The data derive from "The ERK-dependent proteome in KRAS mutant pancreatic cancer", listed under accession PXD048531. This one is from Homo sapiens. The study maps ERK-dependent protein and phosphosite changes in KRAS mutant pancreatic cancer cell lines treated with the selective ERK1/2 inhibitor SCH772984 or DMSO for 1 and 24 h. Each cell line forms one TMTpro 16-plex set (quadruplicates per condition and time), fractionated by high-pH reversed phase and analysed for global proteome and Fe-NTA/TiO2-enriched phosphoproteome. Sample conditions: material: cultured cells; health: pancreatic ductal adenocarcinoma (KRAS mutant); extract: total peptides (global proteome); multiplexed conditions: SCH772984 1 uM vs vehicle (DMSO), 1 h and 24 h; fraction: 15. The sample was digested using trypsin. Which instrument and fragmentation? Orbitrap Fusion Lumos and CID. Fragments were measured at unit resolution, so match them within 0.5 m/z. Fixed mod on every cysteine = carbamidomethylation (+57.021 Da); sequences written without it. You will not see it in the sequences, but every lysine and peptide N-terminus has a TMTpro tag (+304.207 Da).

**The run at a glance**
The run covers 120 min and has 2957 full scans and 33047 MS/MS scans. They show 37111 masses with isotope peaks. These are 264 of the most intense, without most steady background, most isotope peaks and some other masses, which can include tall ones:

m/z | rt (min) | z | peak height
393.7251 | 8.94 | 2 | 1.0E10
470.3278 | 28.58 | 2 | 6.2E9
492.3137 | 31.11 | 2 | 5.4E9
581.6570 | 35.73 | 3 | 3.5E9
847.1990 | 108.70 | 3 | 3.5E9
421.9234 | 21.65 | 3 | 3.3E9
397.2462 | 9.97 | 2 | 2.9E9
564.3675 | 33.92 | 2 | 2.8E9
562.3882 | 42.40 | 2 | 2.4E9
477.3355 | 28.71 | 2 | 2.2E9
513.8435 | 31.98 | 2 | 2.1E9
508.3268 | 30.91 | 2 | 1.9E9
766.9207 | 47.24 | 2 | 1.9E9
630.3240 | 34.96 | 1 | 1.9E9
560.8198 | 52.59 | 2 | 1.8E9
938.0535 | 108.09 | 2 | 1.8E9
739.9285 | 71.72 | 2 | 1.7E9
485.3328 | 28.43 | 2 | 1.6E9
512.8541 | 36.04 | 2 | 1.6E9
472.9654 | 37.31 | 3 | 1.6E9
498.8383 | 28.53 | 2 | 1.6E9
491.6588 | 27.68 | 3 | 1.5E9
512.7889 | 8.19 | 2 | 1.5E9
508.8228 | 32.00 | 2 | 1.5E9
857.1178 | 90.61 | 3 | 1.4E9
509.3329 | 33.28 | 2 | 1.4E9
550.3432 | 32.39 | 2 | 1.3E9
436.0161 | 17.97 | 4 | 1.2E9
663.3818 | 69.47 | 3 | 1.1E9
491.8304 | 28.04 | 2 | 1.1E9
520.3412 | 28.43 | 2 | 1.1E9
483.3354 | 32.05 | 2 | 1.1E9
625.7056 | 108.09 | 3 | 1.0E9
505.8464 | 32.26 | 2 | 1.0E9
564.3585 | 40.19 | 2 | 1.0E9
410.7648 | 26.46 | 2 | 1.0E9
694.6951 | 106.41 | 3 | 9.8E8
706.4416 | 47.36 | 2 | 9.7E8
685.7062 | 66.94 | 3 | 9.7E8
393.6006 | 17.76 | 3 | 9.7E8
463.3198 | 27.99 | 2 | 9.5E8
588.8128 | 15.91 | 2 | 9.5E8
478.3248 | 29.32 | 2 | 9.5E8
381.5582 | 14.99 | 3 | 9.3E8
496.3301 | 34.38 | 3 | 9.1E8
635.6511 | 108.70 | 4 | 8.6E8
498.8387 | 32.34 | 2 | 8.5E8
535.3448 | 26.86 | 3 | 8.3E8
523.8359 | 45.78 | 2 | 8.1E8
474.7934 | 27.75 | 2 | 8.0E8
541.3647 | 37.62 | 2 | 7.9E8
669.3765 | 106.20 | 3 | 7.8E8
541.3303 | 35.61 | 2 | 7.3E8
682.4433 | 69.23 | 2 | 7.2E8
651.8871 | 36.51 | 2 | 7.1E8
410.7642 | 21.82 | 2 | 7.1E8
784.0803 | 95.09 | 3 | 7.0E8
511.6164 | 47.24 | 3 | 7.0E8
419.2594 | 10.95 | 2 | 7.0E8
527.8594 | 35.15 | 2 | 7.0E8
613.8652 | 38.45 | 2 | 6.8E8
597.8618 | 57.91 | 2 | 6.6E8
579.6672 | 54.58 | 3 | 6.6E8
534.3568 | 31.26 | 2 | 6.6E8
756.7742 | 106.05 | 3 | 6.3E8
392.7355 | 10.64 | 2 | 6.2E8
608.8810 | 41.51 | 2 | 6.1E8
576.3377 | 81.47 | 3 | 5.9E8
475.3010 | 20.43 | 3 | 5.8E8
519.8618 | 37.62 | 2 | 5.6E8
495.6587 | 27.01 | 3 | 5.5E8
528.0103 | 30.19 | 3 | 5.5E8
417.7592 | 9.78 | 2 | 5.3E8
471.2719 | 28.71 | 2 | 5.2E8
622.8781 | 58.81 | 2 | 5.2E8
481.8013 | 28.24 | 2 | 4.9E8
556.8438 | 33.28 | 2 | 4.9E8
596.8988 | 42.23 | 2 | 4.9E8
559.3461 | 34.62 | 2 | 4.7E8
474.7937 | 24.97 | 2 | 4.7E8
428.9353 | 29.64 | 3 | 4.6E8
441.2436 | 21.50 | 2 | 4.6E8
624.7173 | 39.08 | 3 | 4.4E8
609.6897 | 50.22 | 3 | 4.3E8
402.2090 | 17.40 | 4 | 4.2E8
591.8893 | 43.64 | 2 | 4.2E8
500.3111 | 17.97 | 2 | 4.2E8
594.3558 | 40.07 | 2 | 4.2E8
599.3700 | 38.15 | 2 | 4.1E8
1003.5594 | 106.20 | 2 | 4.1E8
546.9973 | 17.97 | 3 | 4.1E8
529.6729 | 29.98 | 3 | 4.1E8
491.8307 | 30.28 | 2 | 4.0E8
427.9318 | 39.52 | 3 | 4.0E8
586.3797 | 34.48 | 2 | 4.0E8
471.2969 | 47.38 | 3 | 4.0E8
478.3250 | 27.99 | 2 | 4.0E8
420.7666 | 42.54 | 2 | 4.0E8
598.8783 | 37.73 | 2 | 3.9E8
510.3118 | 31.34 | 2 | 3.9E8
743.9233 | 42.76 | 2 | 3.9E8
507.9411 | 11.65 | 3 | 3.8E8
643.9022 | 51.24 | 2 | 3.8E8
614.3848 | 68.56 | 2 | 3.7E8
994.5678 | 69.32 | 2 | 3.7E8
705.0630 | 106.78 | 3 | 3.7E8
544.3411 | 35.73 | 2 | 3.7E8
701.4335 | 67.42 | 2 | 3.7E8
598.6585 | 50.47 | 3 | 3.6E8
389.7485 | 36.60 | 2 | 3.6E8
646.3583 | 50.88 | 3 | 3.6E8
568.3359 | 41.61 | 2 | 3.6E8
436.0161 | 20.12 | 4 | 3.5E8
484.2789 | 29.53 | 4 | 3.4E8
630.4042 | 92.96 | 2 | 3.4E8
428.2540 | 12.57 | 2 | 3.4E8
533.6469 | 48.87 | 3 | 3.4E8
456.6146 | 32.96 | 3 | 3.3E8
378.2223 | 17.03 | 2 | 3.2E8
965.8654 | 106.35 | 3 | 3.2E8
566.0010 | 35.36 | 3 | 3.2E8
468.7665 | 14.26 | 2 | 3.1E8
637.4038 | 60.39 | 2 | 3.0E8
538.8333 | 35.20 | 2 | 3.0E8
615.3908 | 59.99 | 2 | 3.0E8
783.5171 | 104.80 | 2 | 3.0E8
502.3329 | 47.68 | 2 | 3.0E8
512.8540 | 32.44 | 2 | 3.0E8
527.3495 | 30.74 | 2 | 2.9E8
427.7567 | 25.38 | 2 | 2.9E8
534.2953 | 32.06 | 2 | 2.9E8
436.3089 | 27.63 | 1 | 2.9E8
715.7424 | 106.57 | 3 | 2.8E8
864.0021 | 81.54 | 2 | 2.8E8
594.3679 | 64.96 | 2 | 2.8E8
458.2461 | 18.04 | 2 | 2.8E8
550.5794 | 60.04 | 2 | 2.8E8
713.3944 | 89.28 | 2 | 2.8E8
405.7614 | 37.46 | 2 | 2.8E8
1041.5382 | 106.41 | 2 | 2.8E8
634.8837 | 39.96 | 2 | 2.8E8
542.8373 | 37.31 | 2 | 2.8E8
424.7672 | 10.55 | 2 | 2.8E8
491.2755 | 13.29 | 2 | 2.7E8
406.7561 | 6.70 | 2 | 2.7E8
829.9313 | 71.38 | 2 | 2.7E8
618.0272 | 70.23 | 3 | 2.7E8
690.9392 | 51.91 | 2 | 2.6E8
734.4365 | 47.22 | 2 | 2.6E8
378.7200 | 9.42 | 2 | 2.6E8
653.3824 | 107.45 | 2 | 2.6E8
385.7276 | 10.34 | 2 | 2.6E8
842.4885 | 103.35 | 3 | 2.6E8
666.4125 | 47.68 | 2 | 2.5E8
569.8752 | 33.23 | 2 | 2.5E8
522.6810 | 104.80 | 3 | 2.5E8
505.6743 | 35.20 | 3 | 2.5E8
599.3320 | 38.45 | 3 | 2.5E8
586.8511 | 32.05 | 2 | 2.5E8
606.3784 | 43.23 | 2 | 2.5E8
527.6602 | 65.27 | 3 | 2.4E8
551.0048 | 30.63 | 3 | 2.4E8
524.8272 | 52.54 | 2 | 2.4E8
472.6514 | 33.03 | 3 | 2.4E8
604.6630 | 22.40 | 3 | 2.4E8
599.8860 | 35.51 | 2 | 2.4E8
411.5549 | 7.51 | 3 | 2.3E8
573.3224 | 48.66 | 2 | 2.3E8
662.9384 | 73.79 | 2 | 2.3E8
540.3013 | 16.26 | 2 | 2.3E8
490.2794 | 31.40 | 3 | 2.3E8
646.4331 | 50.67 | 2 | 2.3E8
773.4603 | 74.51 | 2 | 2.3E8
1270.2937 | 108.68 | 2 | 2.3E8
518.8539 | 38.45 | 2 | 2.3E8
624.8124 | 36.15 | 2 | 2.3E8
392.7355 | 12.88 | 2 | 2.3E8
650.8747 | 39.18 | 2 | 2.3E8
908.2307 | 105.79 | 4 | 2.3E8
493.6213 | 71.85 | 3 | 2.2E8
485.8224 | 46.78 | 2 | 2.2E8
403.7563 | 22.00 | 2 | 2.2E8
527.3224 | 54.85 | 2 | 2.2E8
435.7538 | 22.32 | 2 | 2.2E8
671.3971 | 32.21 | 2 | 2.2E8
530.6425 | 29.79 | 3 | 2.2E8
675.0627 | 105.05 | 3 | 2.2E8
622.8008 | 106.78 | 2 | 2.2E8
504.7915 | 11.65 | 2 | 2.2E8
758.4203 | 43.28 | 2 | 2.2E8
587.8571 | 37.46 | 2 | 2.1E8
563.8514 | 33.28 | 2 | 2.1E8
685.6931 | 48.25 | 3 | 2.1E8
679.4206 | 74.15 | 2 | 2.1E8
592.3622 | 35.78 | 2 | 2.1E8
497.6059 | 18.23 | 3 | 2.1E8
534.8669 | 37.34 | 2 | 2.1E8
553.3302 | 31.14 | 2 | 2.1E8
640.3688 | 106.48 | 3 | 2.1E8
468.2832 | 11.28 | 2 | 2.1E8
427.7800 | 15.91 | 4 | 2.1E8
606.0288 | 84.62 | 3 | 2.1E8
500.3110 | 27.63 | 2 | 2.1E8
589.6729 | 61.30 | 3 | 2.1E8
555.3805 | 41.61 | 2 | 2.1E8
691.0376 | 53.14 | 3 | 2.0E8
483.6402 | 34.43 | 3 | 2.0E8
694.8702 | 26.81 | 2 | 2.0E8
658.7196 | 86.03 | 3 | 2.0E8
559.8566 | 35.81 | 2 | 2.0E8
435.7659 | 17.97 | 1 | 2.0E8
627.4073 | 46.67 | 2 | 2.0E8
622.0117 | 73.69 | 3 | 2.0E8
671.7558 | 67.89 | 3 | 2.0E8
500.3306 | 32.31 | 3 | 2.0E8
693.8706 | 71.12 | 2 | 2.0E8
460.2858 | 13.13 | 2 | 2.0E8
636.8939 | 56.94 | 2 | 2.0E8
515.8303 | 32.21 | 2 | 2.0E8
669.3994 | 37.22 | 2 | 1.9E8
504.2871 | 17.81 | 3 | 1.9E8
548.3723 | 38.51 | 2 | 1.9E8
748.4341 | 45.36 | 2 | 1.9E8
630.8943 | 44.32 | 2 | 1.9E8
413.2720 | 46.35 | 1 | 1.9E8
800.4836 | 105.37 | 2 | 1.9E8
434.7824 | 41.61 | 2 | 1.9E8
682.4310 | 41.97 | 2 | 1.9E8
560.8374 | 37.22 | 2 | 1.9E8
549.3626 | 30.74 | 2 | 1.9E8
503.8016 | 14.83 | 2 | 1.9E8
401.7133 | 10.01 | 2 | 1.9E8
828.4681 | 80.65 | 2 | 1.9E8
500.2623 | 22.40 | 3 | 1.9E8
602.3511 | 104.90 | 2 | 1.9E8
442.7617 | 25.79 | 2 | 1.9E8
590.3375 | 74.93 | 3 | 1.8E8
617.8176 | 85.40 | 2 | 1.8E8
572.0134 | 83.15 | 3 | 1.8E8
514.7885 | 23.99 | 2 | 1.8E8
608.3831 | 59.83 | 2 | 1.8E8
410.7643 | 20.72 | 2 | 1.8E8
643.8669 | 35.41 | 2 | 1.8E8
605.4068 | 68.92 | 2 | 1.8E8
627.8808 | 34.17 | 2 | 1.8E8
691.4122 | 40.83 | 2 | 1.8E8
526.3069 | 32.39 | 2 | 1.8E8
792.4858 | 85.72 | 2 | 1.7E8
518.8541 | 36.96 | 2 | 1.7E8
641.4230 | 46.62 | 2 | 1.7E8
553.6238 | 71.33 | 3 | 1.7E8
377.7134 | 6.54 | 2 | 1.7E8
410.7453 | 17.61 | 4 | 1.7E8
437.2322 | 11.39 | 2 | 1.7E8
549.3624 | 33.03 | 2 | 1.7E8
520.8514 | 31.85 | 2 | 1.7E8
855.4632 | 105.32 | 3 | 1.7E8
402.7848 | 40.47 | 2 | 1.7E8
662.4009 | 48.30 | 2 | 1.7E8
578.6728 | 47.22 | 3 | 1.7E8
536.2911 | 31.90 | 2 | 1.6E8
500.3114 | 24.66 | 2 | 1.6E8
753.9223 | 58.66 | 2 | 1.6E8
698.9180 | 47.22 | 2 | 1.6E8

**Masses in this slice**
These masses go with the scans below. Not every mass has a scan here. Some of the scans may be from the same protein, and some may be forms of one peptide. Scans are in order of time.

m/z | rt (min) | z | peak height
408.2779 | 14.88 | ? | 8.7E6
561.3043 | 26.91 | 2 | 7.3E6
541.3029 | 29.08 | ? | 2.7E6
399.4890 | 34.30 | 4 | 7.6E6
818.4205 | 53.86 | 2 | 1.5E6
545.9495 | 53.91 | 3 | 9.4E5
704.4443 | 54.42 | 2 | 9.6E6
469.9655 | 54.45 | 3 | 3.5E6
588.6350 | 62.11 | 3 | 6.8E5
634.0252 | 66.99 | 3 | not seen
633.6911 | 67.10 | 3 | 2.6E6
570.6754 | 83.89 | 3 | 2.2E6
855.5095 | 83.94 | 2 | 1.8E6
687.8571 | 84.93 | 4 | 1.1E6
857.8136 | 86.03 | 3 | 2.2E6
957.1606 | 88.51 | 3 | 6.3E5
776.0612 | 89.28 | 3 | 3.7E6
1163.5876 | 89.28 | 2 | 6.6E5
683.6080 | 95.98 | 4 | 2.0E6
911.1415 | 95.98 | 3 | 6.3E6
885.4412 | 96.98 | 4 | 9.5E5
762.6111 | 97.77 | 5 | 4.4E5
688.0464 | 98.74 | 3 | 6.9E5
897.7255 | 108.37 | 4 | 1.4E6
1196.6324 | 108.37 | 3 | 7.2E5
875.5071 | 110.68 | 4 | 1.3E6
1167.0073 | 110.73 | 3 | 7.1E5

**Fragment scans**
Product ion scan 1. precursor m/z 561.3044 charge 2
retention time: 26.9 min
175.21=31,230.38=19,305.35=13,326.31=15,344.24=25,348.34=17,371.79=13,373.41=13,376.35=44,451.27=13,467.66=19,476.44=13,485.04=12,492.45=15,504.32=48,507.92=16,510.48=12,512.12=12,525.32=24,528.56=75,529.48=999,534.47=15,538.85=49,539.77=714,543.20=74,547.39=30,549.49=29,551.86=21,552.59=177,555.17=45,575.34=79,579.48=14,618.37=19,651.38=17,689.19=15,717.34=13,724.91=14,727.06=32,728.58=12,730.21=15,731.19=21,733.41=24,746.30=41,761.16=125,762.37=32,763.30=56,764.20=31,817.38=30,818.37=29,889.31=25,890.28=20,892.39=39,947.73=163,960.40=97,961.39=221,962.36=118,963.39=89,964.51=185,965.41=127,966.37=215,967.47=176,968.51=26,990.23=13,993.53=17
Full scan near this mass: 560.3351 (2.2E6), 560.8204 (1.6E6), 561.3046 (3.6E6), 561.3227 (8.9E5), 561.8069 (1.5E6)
Best hit: AQAWGER (prob. 0.95)
Source protein: Apolipoprotein E (APOE, P02649)
Explained peaks: 175.21 y1, 344.24 y3-17, 376.35 b1, 504.32 b2, 552.59 precursor-18(2+), 575.34 b3, 733.41 a4, 746.30 y6, 761.16 b4, 947.73 b6

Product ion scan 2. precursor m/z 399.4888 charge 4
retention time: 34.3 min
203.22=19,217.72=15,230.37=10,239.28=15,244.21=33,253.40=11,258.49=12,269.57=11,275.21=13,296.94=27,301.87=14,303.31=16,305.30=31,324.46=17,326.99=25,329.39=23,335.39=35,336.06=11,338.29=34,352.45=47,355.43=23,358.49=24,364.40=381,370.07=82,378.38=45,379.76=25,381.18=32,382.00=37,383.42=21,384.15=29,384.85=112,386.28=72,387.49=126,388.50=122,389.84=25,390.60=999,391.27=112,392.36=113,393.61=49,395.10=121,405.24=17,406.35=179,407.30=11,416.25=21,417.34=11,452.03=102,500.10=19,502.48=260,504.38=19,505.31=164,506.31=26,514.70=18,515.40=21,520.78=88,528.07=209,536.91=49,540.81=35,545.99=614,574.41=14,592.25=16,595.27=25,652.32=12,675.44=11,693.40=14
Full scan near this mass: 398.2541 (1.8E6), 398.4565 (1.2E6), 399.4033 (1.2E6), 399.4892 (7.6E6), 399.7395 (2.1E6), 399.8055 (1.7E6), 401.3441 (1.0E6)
Best hit: TVSTLHHVLQR (prob. 0.99)
Source protein: Pyridoxal kinase (PDXK, O00764)
Explained peaks: 364.40 y9(3+), 406.35 b1, 407.30 b1 M+1, 416.25 y3, 452.03 y7(2+), 502.48 y8(2+), 505.31 b2, 506.31 b2 M+1, 515.40 y4, 540.81 b7(2+), 545.99 y9(2+)

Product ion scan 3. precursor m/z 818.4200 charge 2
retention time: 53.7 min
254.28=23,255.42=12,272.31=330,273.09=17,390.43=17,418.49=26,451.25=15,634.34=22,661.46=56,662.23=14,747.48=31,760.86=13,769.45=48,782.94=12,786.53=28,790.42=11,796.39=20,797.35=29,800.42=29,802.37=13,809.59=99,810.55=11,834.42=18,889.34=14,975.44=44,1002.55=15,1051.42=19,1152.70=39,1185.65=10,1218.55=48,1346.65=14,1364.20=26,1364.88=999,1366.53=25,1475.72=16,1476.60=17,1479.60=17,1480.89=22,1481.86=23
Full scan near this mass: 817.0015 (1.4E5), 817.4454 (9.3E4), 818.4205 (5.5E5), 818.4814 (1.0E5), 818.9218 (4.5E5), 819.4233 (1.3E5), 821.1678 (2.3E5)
Best hit: ISELSGCTPDPR (prob. 0.99)
Source protein: L-2-hydroxyglutarate dehydrogenase, mitochondrial (L2HGDH, Q9H9P8)
Explained peaks: 254.28 y2-18, 272.31 y2, 418.49 b1, 634.34 b3, 747.48 b4, 809.59 precursor-18(2+), 1152.70 b8, 1218.55 y11, 1364.88 b10

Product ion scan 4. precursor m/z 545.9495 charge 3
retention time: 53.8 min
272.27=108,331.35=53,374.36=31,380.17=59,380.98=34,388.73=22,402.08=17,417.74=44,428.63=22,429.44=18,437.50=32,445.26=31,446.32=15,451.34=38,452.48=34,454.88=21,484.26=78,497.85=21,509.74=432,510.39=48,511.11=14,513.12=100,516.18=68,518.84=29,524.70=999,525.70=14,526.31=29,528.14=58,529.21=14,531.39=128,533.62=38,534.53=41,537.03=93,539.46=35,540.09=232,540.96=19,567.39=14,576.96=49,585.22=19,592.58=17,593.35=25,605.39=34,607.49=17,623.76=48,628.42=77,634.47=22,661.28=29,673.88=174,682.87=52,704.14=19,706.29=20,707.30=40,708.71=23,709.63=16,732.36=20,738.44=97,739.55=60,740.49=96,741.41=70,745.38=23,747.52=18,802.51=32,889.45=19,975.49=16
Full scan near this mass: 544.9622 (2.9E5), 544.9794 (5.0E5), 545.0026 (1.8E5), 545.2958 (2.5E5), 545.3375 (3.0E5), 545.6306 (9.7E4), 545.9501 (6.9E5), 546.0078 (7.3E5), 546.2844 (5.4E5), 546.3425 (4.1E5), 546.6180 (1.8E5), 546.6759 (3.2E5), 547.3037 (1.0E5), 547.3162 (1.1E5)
Best hit: ISELSGCTPDPR (prob. 0.90)
Source protein: L-2-hydroxyglutarate dehydrogenase, mitochondrial (L2HGDH, Q9H9P8)
Explained peaks: 272.27 y2, 445.26 y8(2+), 484.26 y4, 526.31 b7(2+), 540.09 precursor-18(3+), 576.96 b8(2+), 634.47 b3, 673.88 b10-18(2+), 682.87 b10(2+), 745.38 y6, 802.51 y7

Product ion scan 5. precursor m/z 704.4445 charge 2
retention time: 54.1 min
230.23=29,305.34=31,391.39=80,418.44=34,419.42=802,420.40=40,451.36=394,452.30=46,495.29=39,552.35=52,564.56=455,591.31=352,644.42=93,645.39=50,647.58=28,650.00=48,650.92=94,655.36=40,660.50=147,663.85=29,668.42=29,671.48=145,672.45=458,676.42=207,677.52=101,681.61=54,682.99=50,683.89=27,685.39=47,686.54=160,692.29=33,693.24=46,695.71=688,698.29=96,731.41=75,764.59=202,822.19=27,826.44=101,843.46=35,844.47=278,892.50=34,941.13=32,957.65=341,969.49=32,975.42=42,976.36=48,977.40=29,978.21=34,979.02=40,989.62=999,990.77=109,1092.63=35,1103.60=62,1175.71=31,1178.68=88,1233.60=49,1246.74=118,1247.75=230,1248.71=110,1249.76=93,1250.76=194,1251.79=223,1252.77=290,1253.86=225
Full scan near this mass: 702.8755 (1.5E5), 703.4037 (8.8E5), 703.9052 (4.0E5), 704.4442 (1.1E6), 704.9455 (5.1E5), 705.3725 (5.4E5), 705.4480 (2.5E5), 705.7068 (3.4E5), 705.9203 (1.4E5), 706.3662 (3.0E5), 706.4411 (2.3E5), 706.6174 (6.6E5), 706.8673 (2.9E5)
Best hit: NPQSILK (prob. 0.85)
Explained peaks: 391.39 a1, 419.42 b1, 420.40 b1 M+1, 451.36 y1, 452.30 y1 M+1, 495.29 y6(2+), 564.56 y2, 644.42 b3, 645.39 b3 M+1, 660.50 y3-17, 677.52 y3, 695.71 precursor-18(2+), 731.41 b4, 764.59 y4, 826.44 b5-18, 844.47 b5, 957.65 b6, 989.62 y6, 990.77 y6 M+1

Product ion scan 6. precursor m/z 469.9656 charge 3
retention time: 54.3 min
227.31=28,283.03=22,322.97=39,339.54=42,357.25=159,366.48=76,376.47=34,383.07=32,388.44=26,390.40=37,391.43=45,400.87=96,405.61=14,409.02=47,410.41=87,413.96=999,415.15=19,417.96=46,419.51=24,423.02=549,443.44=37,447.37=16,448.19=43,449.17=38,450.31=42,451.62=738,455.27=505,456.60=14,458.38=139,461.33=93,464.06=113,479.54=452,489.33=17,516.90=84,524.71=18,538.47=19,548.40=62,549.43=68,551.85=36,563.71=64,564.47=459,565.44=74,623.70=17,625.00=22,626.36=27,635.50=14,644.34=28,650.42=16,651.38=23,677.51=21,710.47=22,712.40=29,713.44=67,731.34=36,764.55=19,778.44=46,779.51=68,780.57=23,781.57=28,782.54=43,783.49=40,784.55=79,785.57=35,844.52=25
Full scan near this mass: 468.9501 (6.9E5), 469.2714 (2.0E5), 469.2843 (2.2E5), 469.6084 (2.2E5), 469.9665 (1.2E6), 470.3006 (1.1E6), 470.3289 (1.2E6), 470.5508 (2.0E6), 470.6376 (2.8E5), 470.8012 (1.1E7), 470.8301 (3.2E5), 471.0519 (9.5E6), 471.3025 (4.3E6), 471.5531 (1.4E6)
Best hit: NPQSILK (prob. 0.40) / QPNSILK (prob. 0.20)
Explained peaks for the leading candidate: 357.25 b4-18(2+), 413.96 b5-18(2+), 423.02 b5(2+), 451.62 y1, 464.06 precursor-18(3+), 479.54 b6(2+), 564.47 y2, 565.44 y2 M+1, 626.36 b3-18, 644.34 b3, 677.51 y3, 731.34 b4, 764.55 y4, 844.52 b5

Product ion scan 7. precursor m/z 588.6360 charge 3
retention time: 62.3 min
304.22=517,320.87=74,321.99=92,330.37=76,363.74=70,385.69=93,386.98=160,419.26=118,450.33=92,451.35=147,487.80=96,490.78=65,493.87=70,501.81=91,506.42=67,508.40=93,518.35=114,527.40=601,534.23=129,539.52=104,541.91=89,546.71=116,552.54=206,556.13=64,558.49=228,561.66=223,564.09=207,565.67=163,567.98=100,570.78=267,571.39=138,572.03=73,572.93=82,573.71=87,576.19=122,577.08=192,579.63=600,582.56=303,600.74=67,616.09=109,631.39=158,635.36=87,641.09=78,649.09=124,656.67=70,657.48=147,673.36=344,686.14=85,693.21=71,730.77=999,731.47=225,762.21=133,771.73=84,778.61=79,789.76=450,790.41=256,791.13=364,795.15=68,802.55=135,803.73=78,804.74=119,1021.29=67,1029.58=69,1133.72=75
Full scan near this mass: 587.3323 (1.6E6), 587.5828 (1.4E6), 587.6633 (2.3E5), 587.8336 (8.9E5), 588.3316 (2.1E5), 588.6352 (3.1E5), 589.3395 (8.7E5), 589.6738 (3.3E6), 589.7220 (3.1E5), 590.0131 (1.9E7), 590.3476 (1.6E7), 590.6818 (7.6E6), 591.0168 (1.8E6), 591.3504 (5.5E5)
Best hit: NVLFSHLDDN[Deamidated]ER (prob. 0.99)
Source protein: cAMP-dependent protein kinase type I-alpha regulatory subunit (PRKAR1A, P10644)
Explained peaks: 304.22 y2, 419.26 y3 or b1, 450.33 y7(2+), 493.87 y8(2+), 501.81 b6(2+), 518.35 b2, 534.23 y4, 558.49 b7(2+) or y9-18(2+), 582.56 precursor-18(3+), 616.09 b8(2+), 631.39 b3, 649.09 y5, 673.36 y11(2+) or b9(2+), 730.77 b10(2+), 762.21 y6, 778.61 b4, 1133.72 y9

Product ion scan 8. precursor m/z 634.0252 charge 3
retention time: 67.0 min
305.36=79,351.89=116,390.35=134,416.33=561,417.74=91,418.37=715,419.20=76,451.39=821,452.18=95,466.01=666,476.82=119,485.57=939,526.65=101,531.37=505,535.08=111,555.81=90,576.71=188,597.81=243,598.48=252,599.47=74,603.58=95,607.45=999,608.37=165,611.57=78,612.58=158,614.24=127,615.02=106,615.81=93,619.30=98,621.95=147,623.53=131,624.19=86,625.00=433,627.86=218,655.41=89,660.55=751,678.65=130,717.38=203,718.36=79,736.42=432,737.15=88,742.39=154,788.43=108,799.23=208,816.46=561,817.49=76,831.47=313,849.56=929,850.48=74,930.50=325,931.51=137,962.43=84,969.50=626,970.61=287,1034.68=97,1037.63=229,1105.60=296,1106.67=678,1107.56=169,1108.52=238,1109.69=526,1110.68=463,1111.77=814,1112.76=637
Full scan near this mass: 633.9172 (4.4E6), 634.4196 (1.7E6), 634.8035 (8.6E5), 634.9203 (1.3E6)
Best hit: QLGVEVPEAQQLQR at M+1 (prob. 0.50)
Source protein: Lysine-specific demethylase 5C (KDM5C, P41229), if the peptide is right
Explained peaks: 416.33 y3, 485.57 y8(2+), 535.08 y9(2+), 614.24 b9(2+), 627.86 precursor-18(3+), 655.41 y5-17, 678.65 b10(2+), 742.39 b11(2+), 799.23 b12(2+), 831.47 b5, 930.50 b6, 931.51 b6 M+1, 969.50 y8, 970.61 y8 M+1

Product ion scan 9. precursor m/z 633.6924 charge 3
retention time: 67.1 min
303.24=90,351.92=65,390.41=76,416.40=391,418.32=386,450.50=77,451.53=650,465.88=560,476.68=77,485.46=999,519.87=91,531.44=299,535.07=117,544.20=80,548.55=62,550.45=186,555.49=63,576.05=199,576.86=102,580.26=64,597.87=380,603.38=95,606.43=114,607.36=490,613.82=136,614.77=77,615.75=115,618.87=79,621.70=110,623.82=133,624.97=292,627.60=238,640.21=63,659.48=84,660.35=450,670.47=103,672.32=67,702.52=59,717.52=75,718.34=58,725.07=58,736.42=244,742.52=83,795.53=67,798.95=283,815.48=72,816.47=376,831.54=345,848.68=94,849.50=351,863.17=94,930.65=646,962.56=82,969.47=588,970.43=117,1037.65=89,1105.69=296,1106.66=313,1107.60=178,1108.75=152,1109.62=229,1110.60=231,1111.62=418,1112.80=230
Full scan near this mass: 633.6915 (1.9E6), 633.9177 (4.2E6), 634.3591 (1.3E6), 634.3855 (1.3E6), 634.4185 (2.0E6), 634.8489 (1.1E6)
Best hit: QLGVEVPEAQQLQR (prob. 0.99)
Source protein: Lysine-specific demethylase 5C (KDM5C, P41229)
Explained peaks: 303.24 y2, 416.40 y3, 485.46 y8(2+), 535.07 y9(2+), 544.20 y4, 603.38 b3, 672.32 y5, 702.52 b4, 725.07 y13-18(2+), 742.52 b11(2+), 798.95 b12(2+), 831.54 b5, 863.17 b13(2+), 930.65 b6, 969.47 y8, 970.43 y8 M+1

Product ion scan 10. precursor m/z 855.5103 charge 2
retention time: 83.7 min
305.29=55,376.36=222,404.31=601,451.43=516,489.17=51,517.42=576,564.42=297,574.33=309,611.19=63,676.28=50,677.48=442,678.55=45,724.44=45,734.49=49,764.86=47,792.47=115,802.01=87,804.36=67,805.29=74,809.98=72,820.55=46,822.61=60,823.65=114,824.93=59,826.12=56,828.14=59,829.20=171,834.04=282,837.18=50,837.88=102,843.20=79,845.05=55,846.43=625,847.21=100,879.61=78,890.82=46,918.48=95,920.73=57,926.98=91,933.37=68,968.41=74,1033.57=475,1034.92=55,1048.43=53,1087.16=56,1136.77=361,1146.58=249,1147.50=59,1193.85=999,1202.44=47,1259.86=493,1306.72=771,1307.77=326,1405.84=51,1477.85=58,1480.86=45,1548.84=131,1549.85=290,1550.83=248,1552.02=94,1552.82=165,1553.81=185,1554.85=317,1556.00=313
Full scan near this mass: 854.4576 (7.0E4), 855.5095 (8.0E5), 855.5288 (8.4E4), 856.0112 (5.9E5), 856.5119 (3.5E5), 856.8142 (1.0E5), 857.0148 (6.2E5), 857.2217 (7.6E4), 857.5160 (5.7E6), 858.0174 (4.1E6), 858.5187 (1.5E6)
Best hit: VLGPCSDILK (prob. 0.99)
Source protein: cAMP-dependent protein kinase type I-alpha regulatory subunit (PRKAR1A, P10644)
Explained peaks: 376.36 a1, 404.31 b1, 451.43 y1, 517.42 b2, 564.42 y2, 574.33 b3, 677.48 y3, 678.55 y3 M+1, 792.47 y4, 846.43 precursor-18(2+), 879.61 y5, 918.48 b6, 1033.57 b7, 1136.77 y7, 1146.58 b8, 1147.50 b8 M+1, 1193.85 y8, 1259.86 b9, 1306.72 y9, 1307.77 y9 M+1

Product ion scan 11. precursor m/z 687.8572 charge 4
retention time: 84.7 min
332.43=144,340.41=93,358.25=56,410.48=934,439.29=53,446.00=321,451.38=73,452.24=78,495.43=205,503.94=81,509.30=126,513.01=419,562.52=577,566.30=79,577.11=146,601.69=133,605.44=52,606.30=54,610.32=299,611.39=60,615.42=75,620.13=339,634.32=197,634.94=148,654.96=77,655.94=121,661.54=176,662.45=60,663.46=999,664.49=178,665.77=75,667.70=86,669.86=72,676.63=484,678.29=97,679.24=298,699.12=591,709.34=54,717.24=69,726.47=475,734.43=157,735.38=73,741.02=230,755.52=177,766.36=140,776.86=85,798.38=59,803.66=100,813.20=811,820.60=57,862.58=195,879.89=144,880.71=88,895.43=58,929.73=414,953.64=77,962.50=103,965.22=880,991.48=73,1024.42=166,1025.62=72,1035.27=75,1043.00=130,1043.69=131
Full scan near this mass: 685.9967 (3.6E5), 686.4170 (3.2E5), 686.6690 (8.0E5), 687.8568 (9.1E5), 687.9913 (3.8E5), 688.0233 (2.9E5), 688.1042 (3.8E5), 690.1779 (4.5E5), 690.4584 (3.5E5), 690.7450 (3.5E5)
Best hit: M[Oxidation]NLSEEVDLEDYVARPDK at M+1 (prob. 0.99)
Source protein: 26S proteasome regulatory subunit 6B (PSMC4, P43686)
Explained peaks: 332.43 y3(2+), 410.48 y4(2+), 446.00 y5(2+), 451.38 y1, 452.24 b1, 495.43 y6(2+), 634.32 y8(2+), 663.46 y3, 664.49 y3 M+1, 676.63 b9(2+), 679.24 b3, 699.12 y9(2+), 741.02 b10(2+), 755.52 y10(2+), 766.36 b4, 798.38 b11(2+), 813.20 y11(2+), 862.58 y12(2+), 879.89 b12(2+), 895.43 b5, 929.73 b13(2+), 965.22 b14(2+), 991.48 y14(2+), 1024.42 b6, 1035.27 y15(2+), 1043.00 b15(2+)

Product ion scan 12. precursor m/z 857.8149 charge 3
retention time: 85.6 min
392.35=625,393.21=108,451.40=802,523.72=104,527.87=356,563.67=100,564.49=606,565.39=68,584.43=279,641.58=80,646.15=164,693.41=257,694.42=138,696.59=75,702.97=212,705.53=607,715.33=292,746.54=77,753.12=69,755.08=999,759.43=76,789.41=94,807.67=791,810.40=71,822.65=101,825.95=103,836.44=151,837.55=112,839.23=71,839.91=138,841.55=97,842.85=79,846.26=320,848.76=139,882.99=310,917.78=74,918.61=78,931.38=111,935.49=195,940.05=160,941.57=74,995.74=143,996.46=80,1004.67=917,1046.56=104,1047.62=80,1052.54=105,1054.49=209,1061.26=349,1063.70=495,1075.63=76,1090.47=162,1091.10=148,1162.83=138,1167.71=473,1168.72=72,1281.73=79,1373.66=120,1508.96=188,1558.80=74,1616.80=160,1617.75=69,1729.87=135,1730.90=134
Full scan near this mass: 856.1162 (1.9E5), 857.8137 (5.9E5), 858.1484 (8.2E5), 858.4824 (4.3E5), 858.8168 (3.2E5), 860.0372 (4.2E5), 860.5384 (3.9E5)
Best hit: SPPEPEIINQVQQNELK (prob. 0.99)
Source protein: Phosphatidylinositide phosphatase SAC2 (INPP5F, Q9Y2H2)
Explained peaks: 392.35 b1, 393.21 b1 M+1, 451.40 y1, 527.87 b7(2+), 564.49 y2, 565.39 y2 M+1, 584.43 b8(2+), 641.58 b9(2+), 646.15 y8(2+), 693.41 y3, 694.42 y3 M+1, 696.59 b10-18(2+), 702.97 y9(2+), 705.53 b10(2+), 715.33 b4, 755.08 b11(2+), 759.43 y10(2+), 789.41 y4-18, 807.67 y4, 882.99 b13(2+), 917.78 y5-18, 918.61 y5-17, 935.49 y5, 940.05 b14(2+), 941.57 b6, 995.74 b15-18(2+), 1004.67 b15(2+), 1046.56 y6-17, 1047.62 y6-17 M+1, 1054.49 b7, 1061.26 b16(2+), 1063.70 y6, 1090.47 y16(2+), 1162.83 y7, 1167.71 b8, 1168.72 b8 M+1, 1281.73 b9, 1508.96 b11

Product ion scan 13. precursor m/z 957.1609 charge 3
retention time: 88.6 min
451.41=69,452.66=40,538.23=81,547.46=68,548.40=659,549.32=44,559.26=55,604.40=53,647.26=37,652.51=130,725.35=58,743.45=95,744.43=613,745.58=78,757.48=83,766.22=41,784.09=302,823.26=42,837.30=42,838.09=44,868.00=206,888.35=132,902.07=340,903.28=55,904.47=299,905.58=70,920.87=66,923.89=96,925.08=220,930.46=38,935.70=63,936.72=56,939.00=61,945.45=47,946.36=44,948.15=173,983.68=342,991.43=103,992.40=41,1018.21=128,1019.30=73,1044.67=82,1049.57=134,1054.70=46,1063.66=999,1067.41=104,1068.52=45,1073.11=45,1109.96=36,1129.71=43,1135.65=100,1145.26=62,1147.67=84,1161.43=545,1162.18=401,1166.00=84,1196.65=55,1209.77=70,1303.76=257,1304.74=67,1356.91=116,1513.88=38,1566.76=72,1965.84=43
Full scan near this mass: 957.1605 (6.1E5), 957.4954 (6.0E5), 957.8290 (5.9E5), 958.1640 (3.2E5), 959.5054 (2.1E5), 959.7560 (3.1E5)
Best hit: GHLLYSCPAPLCEYCPVPK (prob. 0.99)
Source protein: Zinc finger CCHC domain-containing protein 7 (ZCCHC7, Q8N3Z6)
Explained peaks: 451.41 y1, 452.66 y5(2+), 548.40 y2, 549.32 y2 M+1, 647.26 y3, 652.51 b9(2+), 725.35 b4, 744.43 y4, 745.58 y4 M+1, 757.48 b11(2+), 784.09 y10(2+), 868.00 y12(2+), 888.35 b5, 902.07 b13(2+), 904.47 y5, 905.58 y5 M+1, 939.00 y13-18(2+), 948.15 y13(2+), 983.68 b14(2+), 991.43 y14(2+), 1049.57 y6-18, 1054.70 b15-18(2+), 1063.66 b15(2+), 1067.41 y6, 1068.52 y6 M+1, 1073.11 y15(2+), 1129.71 y16(2+), 1135.65 b7, 1161.43 b17(2+), 1196.65 y7, 1303.76 b9, 1304.74 b9 M+1, 1356.91 y8, 1513.88 b11, 1566.76 y10, 1965.84 b14

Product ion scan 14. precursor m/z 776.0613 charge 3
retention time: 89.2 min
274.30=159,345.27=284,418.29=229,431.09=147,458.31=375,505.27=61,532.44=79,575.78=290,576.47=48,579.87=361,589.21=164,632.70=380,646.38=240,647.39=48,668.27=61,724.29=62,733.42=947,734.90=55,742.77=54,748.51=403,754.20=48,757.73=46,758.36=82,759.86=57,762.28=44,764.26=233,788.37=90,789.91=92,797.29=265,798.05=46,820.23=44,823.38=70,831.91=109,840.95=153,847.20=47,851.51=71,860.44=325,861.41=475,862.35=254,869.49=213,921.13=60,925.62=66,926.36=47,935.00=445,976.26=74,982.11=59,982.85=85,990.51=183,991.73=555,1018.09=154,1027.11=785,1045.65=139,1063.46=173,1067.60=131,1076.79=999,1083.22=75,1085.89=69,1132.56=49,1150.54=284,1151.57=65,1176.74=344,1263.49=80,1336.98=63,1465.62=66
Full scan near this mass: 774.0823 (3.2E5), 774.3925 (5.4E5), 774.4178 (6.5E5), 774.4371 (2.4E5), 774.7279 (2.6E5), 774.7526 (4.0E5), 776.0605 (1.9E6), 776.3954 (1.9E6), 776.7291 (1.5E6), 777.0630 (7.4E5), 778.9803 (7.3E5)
Best hit: ISGADIN[Deamidated]SICQESGMLAVR (prob. 0.98)
Source protein: 26S proteasome regulatory subunit 6B (PSMC4, P43686)
Explained peaks: 274.30 y2, 345.27 y3, 418.29 b1, 458.31 y4, 505.27 b2, 575.78 y10(2+), 579.87 b9-18(2+), 589.21 y5 or b9(2+), 632.70 y11(2+), 646.38 y6, 647.39 y6 M+1, 733.42 y7 or y13(2+), 748.51 b5, 788.37 b12-18(2+), 789.91 y14(2+), 797.29 b12(2+), 831.91 b13-18(2+), 840.95 b13(2+), 860.44 b14-18(2+), 861.41 b6, 869.49 b14(2+), 935.00 b15(2+), 990.51 y9, 991.73 b16(2+), 1018.09 b17-18(2+), 1027.11 b17(2+), 1045.65 b8-18, 1063.46 b8, 1067.60 b18-18(2+), 1076.79 b18(2+), 1132.56 y10-18, 1150.54 y10, 1151.57 y10 M+1, 1176.74 b9, 1263.49 y11, 1465.62 y13

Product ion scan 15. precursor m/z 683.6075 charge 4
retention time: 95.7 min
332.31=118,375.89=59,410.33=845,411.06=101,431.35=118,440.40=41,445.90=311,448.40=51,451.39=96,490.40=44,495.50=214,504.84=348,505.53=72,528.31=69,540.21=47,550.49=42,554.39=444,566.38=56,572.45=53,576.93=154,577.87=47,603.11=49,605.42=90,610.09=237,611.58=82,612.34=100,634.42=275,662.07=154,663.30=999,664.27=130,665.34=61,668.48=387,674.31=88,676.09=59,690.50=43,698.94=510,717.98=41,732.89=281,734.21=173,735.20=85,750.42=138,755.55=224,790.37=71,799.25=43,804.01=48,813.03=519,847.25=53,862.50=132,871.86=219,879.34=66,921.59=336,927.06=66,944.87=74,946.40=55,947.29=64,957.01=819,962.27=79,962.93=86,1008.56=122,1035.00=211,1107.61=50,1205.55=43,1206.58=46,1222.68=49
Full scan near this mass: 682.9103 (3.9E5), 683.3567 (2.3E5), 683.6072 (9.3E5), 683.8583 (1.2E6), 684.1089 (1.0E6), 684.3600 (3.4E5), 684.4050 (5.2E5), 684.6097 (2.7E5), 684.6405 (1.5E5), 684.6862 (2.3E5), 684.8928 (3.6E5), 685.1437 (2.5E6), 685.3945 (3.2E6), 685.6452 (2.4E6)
Best hit: MNLSEEVDLEDYVARPDK (prob. 0.99)
Source protein: 26S proteasome regulatory subunit 6B (PSMC4, P43686)
Explained peaks: 332.31 y3(2+) or b3(2+), 410.33 y4(2+), 445.90 y5(2+), 451.39 y1, 495.50 y6(2+), 504.84 b6(2+), 554.39 b7(2+), 566.38 y2, 576.93 y7(2+), 634.42 y8(2+), 663.30 y3 or b3, 668.48 b9(2+), 698.94 y9(2+), 732.89 b10(2+), 750.42 b4, 755.55 y10(2+), 790.37 b11(2+), 813.03 y11(2+), 862.50 y12(2+) or b5-17, 871.86 b12(2+), 879.34 b5, 921.59 b13(2+), 927.06 y13(2+), 957.01 b14(2+), 1008.56 b6, 1035.00 y15(2+) or b15(2+), 1107.61 b7, 1205.55 b8-17, 1222.68 b8

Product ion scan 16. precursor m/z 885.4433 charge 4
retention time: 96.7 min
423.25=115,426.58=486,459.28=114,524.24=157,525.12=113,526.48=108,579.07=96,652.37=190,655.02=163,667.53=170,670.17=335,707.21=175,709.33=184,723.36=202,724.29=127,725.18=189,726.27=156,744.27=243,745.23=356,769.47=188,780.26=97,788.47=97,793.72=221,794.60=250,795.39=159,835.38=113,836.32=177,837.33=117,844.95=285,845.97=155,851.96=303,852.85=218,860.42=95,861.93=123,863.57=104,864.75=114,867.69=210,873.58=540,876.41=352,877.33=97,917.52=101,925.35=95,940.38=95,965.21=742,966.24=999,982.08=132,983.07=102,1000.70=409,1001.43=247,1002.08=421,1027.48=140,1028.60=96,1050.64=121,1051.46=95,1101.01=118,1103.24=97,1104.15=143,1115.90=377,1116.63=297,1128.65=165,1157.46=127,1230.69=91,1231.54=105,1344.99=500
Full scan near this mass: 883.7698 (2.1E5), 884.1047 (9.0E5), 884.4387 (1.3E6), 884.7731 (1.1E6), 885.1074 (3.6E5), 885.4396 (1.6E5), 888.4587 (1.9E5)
Best hit: SPDLEASLDTLENN[Deamidated]CHVGSDIDFRPK (prob. 0.65) / SPDLEASLDTLEN[Deamidated]NCHVGSDIDFRPK (prob. 0.15)
Source protein: Chromatin assembly factor 1 subunit A (CHAF1A, Q13111), if the peptide is right
Explained peaks for the leading candidate: 426.58 y4(2+), 670.17 y9(2+), 917.52 b6, 925.35 y13(2+), 966.24 y5, 1101.01 b17(2+), 1230.69 b20(2+), 1344.99 b22(2+)

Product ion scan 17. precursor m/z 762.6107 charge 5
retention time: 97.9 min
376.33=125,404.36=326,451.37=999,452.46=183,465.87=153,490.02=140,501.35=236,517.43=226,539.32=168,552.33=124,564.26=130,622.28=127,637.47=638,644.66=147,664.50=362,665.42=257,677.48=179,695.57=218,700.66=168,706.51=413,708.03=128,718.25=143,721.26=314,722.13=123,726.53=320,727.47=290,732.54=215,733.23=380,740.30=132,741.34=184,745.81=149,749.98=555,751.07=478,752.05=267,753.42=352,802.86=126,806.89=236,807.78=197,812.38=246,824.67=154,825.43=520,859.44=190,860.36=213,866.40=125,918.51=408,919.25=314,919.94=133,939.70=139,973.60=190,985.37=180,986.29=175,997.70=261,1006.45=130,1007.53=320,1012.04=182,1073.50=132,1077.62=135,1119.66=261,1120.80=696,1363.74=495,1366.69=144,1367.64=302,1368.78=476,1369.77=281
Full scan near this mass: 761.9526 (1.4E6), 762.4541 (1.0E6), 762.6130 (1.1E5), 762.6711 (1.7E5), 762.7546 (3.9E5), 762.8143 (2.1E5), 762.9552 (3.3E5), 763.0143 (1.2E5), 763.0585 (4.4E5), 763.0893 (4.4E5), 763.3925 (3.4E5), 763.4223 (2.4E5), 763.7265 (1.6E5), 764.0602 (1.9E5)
Best hit: unidentified

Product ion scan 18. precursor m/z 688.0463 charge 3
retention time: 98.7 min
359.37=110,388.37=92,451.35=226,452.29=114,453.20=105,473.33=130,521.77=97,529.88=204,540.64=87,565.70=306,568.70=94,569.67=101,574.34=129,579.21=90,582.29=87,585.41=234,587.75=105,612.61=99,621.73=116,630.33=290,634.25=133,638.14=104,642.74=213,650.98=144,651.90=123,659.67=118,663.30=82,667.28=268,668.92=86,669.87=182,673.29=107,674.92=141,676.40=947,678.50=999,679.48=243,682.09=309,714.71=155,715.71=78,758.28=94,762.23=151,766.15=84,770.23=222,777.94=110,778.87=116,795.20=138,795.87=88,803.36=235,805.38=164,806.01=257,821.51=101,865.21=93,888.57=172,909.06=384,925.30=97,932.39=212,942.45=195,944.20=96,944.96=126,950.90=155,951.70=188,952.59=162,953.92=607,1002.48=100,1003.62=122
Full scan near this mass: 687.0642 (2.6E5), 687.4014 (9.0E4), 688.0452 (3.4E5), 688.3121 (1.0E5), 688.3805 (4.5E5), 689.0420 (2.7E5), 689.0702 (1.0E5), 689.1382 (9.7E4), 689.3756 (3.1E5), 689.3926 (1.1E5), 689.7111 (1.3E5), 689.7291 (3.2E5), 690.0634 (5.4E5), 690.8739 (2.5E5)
Best hit: FLLPLNQEDNTNLAR (prob. 0.99)
Source protein: Protein arginine N-methyltransferase 5 (PRMT5, O14744)
Explained peaks: 359.37 y3, 473.33 y4, 565.70 b7(2+), 574.34 y5, 587.75 y10(2+), 630.33 b8(2+), 678.50 b3, 679.48 b3 M+1, 682.09 precursor-18(3+), 803.36 y7, 806.01 y14(2+), 888.57 b5, 909.06 b13(2+), 932.39 y8

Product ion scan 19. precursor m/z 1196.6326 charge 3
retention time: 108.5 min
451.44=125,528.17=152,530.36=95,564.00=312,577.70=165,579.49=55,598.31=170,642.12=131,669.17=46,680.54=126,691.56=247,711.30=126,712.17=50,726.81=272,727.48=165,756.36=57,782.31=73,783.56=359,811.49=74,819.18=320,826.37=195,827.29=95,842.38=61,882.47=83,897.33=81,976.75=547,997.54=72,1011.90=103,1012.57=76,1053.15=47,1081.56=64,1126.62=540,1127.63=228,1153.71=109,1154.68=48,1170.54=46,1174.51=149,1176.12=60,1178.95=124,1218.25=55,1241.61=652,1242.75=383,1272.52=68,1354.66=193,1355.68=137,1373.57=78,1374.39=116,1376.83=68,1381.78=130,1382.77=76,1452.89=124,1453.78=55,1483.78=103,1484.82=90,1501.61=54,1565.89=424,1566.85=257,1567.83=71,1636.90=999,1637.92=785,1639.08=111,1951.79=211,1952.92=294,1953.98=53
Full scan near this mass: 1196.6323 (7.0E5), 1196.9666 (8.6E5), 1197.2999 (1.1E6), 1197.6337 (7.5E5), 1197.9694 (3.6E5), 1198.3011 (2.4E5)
Best hit: GPAPELQGVEVALAPEELELDPM[Oxidation]AMTQK (prob. 0.95)
Source protein: Splicing factor 3B subunit 2 (SF3B2, Q13435)
Explained peaks: 451.44 y1, 530.36 b3, 564.00 y7(2+), 579.49 y2, 642.12 b10(2+), 680.54 y3, 691.56 b11(2+), 756.36 b5, 783.56 b13(2+), 811.49 y4, 819.18 b14(2+), 882.47 y5, 976.75 y14(2+), 997.54 b7, 1011.90 y15(2+), 1053.15 b18(2+), 1126.62 y7, 1127.63 y7 M+1, 1153.71 y18(2+) or b9, 1174.51 b20(2+), 1218.25 y19(2+), 1241.61 y8, 1242.75 y8 M+1, 1354.66 y9, 1355.68 y9 M+1, 1381.78 b11, 1382.77 b11 M+1, 1452.89 b12, 1453.78 b12 M+1, 1483.78 y10, 1484.82 y10 M+1, 1565.89 b13, 1566.85 b13 M+1, 1636.90 b14, 1637.92 b14 M+1

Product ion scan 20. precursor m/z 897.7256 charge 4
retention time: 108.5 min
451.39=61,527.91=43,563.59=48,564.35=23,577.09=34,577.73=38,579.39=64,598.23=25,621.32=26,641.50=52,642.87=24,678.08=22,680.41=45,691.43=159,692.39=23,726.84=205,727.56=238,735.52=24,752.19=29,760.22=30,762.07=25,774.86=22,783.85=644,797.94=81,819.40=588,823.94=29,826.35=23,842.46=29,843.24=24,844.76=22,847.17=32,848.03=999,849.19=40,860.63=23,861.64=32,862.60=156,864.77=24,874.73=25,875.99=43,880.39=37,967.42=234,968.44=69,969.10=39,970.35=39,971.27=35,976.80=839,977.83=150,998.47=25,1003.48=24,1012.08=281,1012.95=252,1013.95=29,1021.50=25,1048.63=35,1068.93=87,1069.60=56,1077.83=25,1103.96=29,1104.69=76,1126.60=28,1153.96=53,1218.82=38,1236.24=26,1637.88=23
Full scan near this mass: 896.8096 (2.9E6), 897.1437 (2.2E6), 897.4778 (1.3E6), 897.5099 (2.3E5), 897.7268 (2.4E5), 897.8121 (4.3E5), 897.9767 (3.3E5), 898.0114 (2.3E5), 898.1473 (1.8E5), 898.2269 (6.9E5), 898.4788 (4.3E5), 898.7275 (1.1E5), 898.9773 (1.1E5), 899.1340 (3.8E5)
Best hit: GPAPELQGVEVALAPEELELDPM[Oxidation]AMTQK (prob. 0.45) / GPAPELQGVEVALAPEELELDPMAM[Oxidation]TQK (prob. 0.45)
Source protein: Splicing factor 3B subunit 2 (SF3B2, Q13435)
Explained peaks for the leading candidate: 451.39 y1, 579.39 y2, 678.08 y9(2+), 680.41 y3, 691.43 b11(2+), 726.84 b12(2+), 783.85 b13(2+), 819.40 b14(2+), 967.42 y14-18(2+), 976.80 y14(2+), 1012.08 y15(2+), 1068.93 y16(2+), 1126.60 y7

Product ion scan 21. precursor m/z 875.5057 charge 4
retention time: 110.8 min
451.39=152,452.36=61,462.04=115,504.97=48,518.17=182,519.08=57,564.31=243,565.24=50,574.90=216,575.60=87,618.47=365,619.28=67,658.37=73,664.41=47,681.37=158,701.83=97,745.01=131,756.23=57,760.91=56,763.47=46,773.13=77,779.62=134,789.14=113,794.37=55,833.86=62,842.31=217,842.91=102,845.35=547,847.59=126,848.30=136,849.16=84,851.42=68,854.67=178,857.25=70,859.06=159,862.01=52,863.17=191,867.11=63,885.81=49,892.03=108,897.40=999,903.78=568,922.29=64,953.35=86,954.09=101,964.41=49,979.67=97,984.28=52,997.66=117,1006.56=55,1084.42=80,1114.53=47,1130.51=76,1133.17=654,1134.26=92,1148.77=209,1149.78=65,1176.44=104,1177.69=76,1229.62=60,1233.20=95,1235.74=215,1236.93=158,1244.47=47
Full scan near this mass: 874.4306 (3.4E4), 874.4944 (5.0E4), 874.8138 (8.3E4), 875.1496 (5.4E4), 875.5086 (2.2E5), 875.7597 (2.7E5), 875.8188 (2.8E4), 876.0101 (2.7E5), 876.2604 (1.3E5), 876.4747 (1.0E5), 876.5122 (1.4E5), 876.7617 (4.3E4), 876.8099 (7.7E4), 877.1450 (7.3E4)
Best hit: TFQLQLLSPSSSIVPAFNTGTITQVIK (prob. 0.90)
Source protein: AP-1 complex subunit gamma-1 (AP1G1, O43747)
Explained peaks: 451.39 y1, 452.36 y1 M+1, 564.31 y2, 565.24 y2 M+1, 618.47 b8(2+), 664.41 b3-17, 681.37 b3, 763.47 y11(2+), 794.37 b4, 845.35 b13-18(2+), 847.59 y13(2+), 897.40 y14(2+), 903.78 b14(2+), 1084.42 y18(2+), 1148.77 b7, 1149.78 b7 M+1, 1176.44 y20(2+), 1235.74 b8, 1236.93 b8 M+1

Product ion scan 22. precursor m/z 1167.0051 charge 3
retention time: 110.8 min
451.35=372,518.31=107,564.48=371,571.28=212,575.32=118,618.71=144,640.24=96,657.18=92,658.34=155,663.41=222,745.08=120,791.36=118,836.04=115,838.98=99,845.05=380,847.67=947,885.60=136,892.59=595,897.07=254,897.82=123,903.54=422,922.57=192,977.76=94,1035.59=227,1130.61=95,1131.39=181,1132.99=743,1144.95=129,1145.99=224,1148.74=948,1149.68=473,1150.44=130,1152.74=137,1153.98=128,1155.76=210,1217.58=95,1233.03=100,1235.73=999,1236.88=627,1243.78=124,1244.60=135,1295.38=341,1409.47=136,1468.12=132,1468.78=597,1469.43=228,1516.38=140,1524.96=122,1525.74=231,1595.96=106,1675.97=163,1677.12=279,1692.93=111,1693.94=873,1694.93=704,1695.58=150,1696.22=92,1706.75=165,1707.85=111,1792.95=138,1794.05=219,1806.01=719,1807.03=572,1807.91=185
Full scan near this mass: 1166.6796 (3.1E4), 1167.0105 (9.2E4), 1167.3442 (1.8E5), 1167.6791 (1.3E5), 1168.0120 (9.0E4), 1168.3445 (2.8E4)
Same neutral mass as scan 21, at another charge and at about the same time. The peaks in common include scan 21's b7, b8, b14(2+), y1, y2, y13(2+) and y14(2+).
Best hit: TFQLQLLSPSSSIVPAFNTGTITQVIK (prob. 0.99)
Source protein: AP-1 complex subunit gamma-1 (AP1G1, O43747)
Explained peaks: 451.35 y1, 518.31 b6(2+), 564.48 y2, 663.41 y3, 845.05 b13-18(2+), 847.67 y13(2+), 892.59 y5, 897.07 y14(2+), 903.54 b14(2+), 922.57 b5, 1035.59 b6, 1130.61 b7-18, 1132.99 y19(2+), 1148.74 b7, 1149.68 b7 M+1, 1233.03 y21(2+), 1235.73 b8, 1236.88 b8 M+1, 1295.38 b22-18(2+), 1468.78 b25(2+), 1524.96 b26(2+), 1525.74 y11, 1675.97 y13-18, 1693.94 y13, 1694.93 y13 M+1, 1792.95 y14, 1806.01 b14, 1807.03 b14 M+1

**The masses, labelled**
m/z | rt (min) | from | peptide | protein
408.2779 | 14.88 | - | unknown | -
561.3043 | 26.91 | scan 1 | AQAWGER | APOE
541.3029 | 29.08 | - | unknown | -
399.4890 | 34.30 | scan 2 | TVSTLHHVLQR | PDXK
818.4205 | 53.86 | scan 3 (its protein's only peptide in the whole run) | ISELSGCTPDPR | L2HGDH (rests on one peptide)
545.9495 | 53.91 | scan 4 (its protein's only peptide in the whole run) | ISELSGCTPDPR | L2HGDH (rests on one peptide)
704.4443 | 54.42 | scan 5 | NPQSILK | -
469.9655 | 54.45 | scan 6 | NPQSILK (only a guess) | -
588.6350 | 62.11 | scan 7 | NVLFSHLDDN[Deamidated]ER | PRKAR1A
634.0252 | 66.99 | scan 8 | QLGVEVPEAQQLQR at M+1 (uncertain) | KDM5C, if the peptide is right
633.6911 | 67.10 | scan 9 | QLGVEVPEAQQLQR | KDM5C
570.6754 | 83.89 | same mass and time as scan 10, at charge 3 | VLGPCSDILK | PRKAR1A
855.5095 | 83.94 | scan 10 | VLGPCSDILK | PRKAR1A
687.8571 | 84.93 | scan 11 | M[Oxidation]NLSEEVDLEDYVARPDK at M+1 | PSMC4
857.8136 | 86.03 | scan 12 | SPPEPEIINQVQQNELK | INPP5F
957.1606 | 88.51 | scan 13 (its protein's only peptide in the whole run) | GHLLYSCPAPLCEYCPVPK | ZCCHC7 (rests on one peptide)
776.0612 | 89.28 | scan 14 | ISGADIN[Deamidated]SICQESGMLAVR | PSMC4
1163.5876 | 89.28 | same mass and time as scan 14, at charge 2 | ISGADIN[Deamidated]SICQESGMLAVR | PSMC4
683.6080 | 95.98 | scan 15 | MNLSEEVDLEDYVARPDK | PSMC4
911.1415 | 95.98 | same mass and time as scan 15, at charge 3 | MNLSEEVDLEDYVARPDK | PSMC4
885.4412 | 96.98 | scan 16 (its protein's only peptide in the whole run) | SPDLEASLDTLENN[Deamidated]CHVGSDIDFRPK (uncertain) | CHAF1A, if the peptide is right (rests on one peptide)
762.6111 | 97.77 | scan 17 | unknown | -
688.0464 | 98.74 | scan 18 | FLLPLNQEDNTNLAR | PRMT5
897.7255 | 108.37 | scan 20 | GPAPELQGVEVALAPEELELDPM[Oxidation]AMTQK (site uncertain) | SF3B2
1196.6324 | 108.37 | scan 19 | GPAPELQGVEVALAPEELELDPM[Oxidation]AMTQK | SF3B2
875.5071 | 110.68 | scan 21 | TFQLQLLSPSSSIVPAFNTGTITQVIK | AP1G1
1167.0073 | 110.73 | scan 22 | TFQLQLLSPSSSIVPAFNTGTITQVIK | AP1G1

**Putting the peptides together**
- Scans 7 and 10: 2 peptides of cAMP-dependent protein kinase type I-alpha regulatory subunit (PRKAR1A, P10644). These scans cover residues 135-146 and 358-367 of its 381 residues.
- Scans 11, 14 and 15: 2 peptides of 26S proteasome regulatory subunit 6B (PSMC4, P43686). These scans cover residues 352-388 of its 418 residues.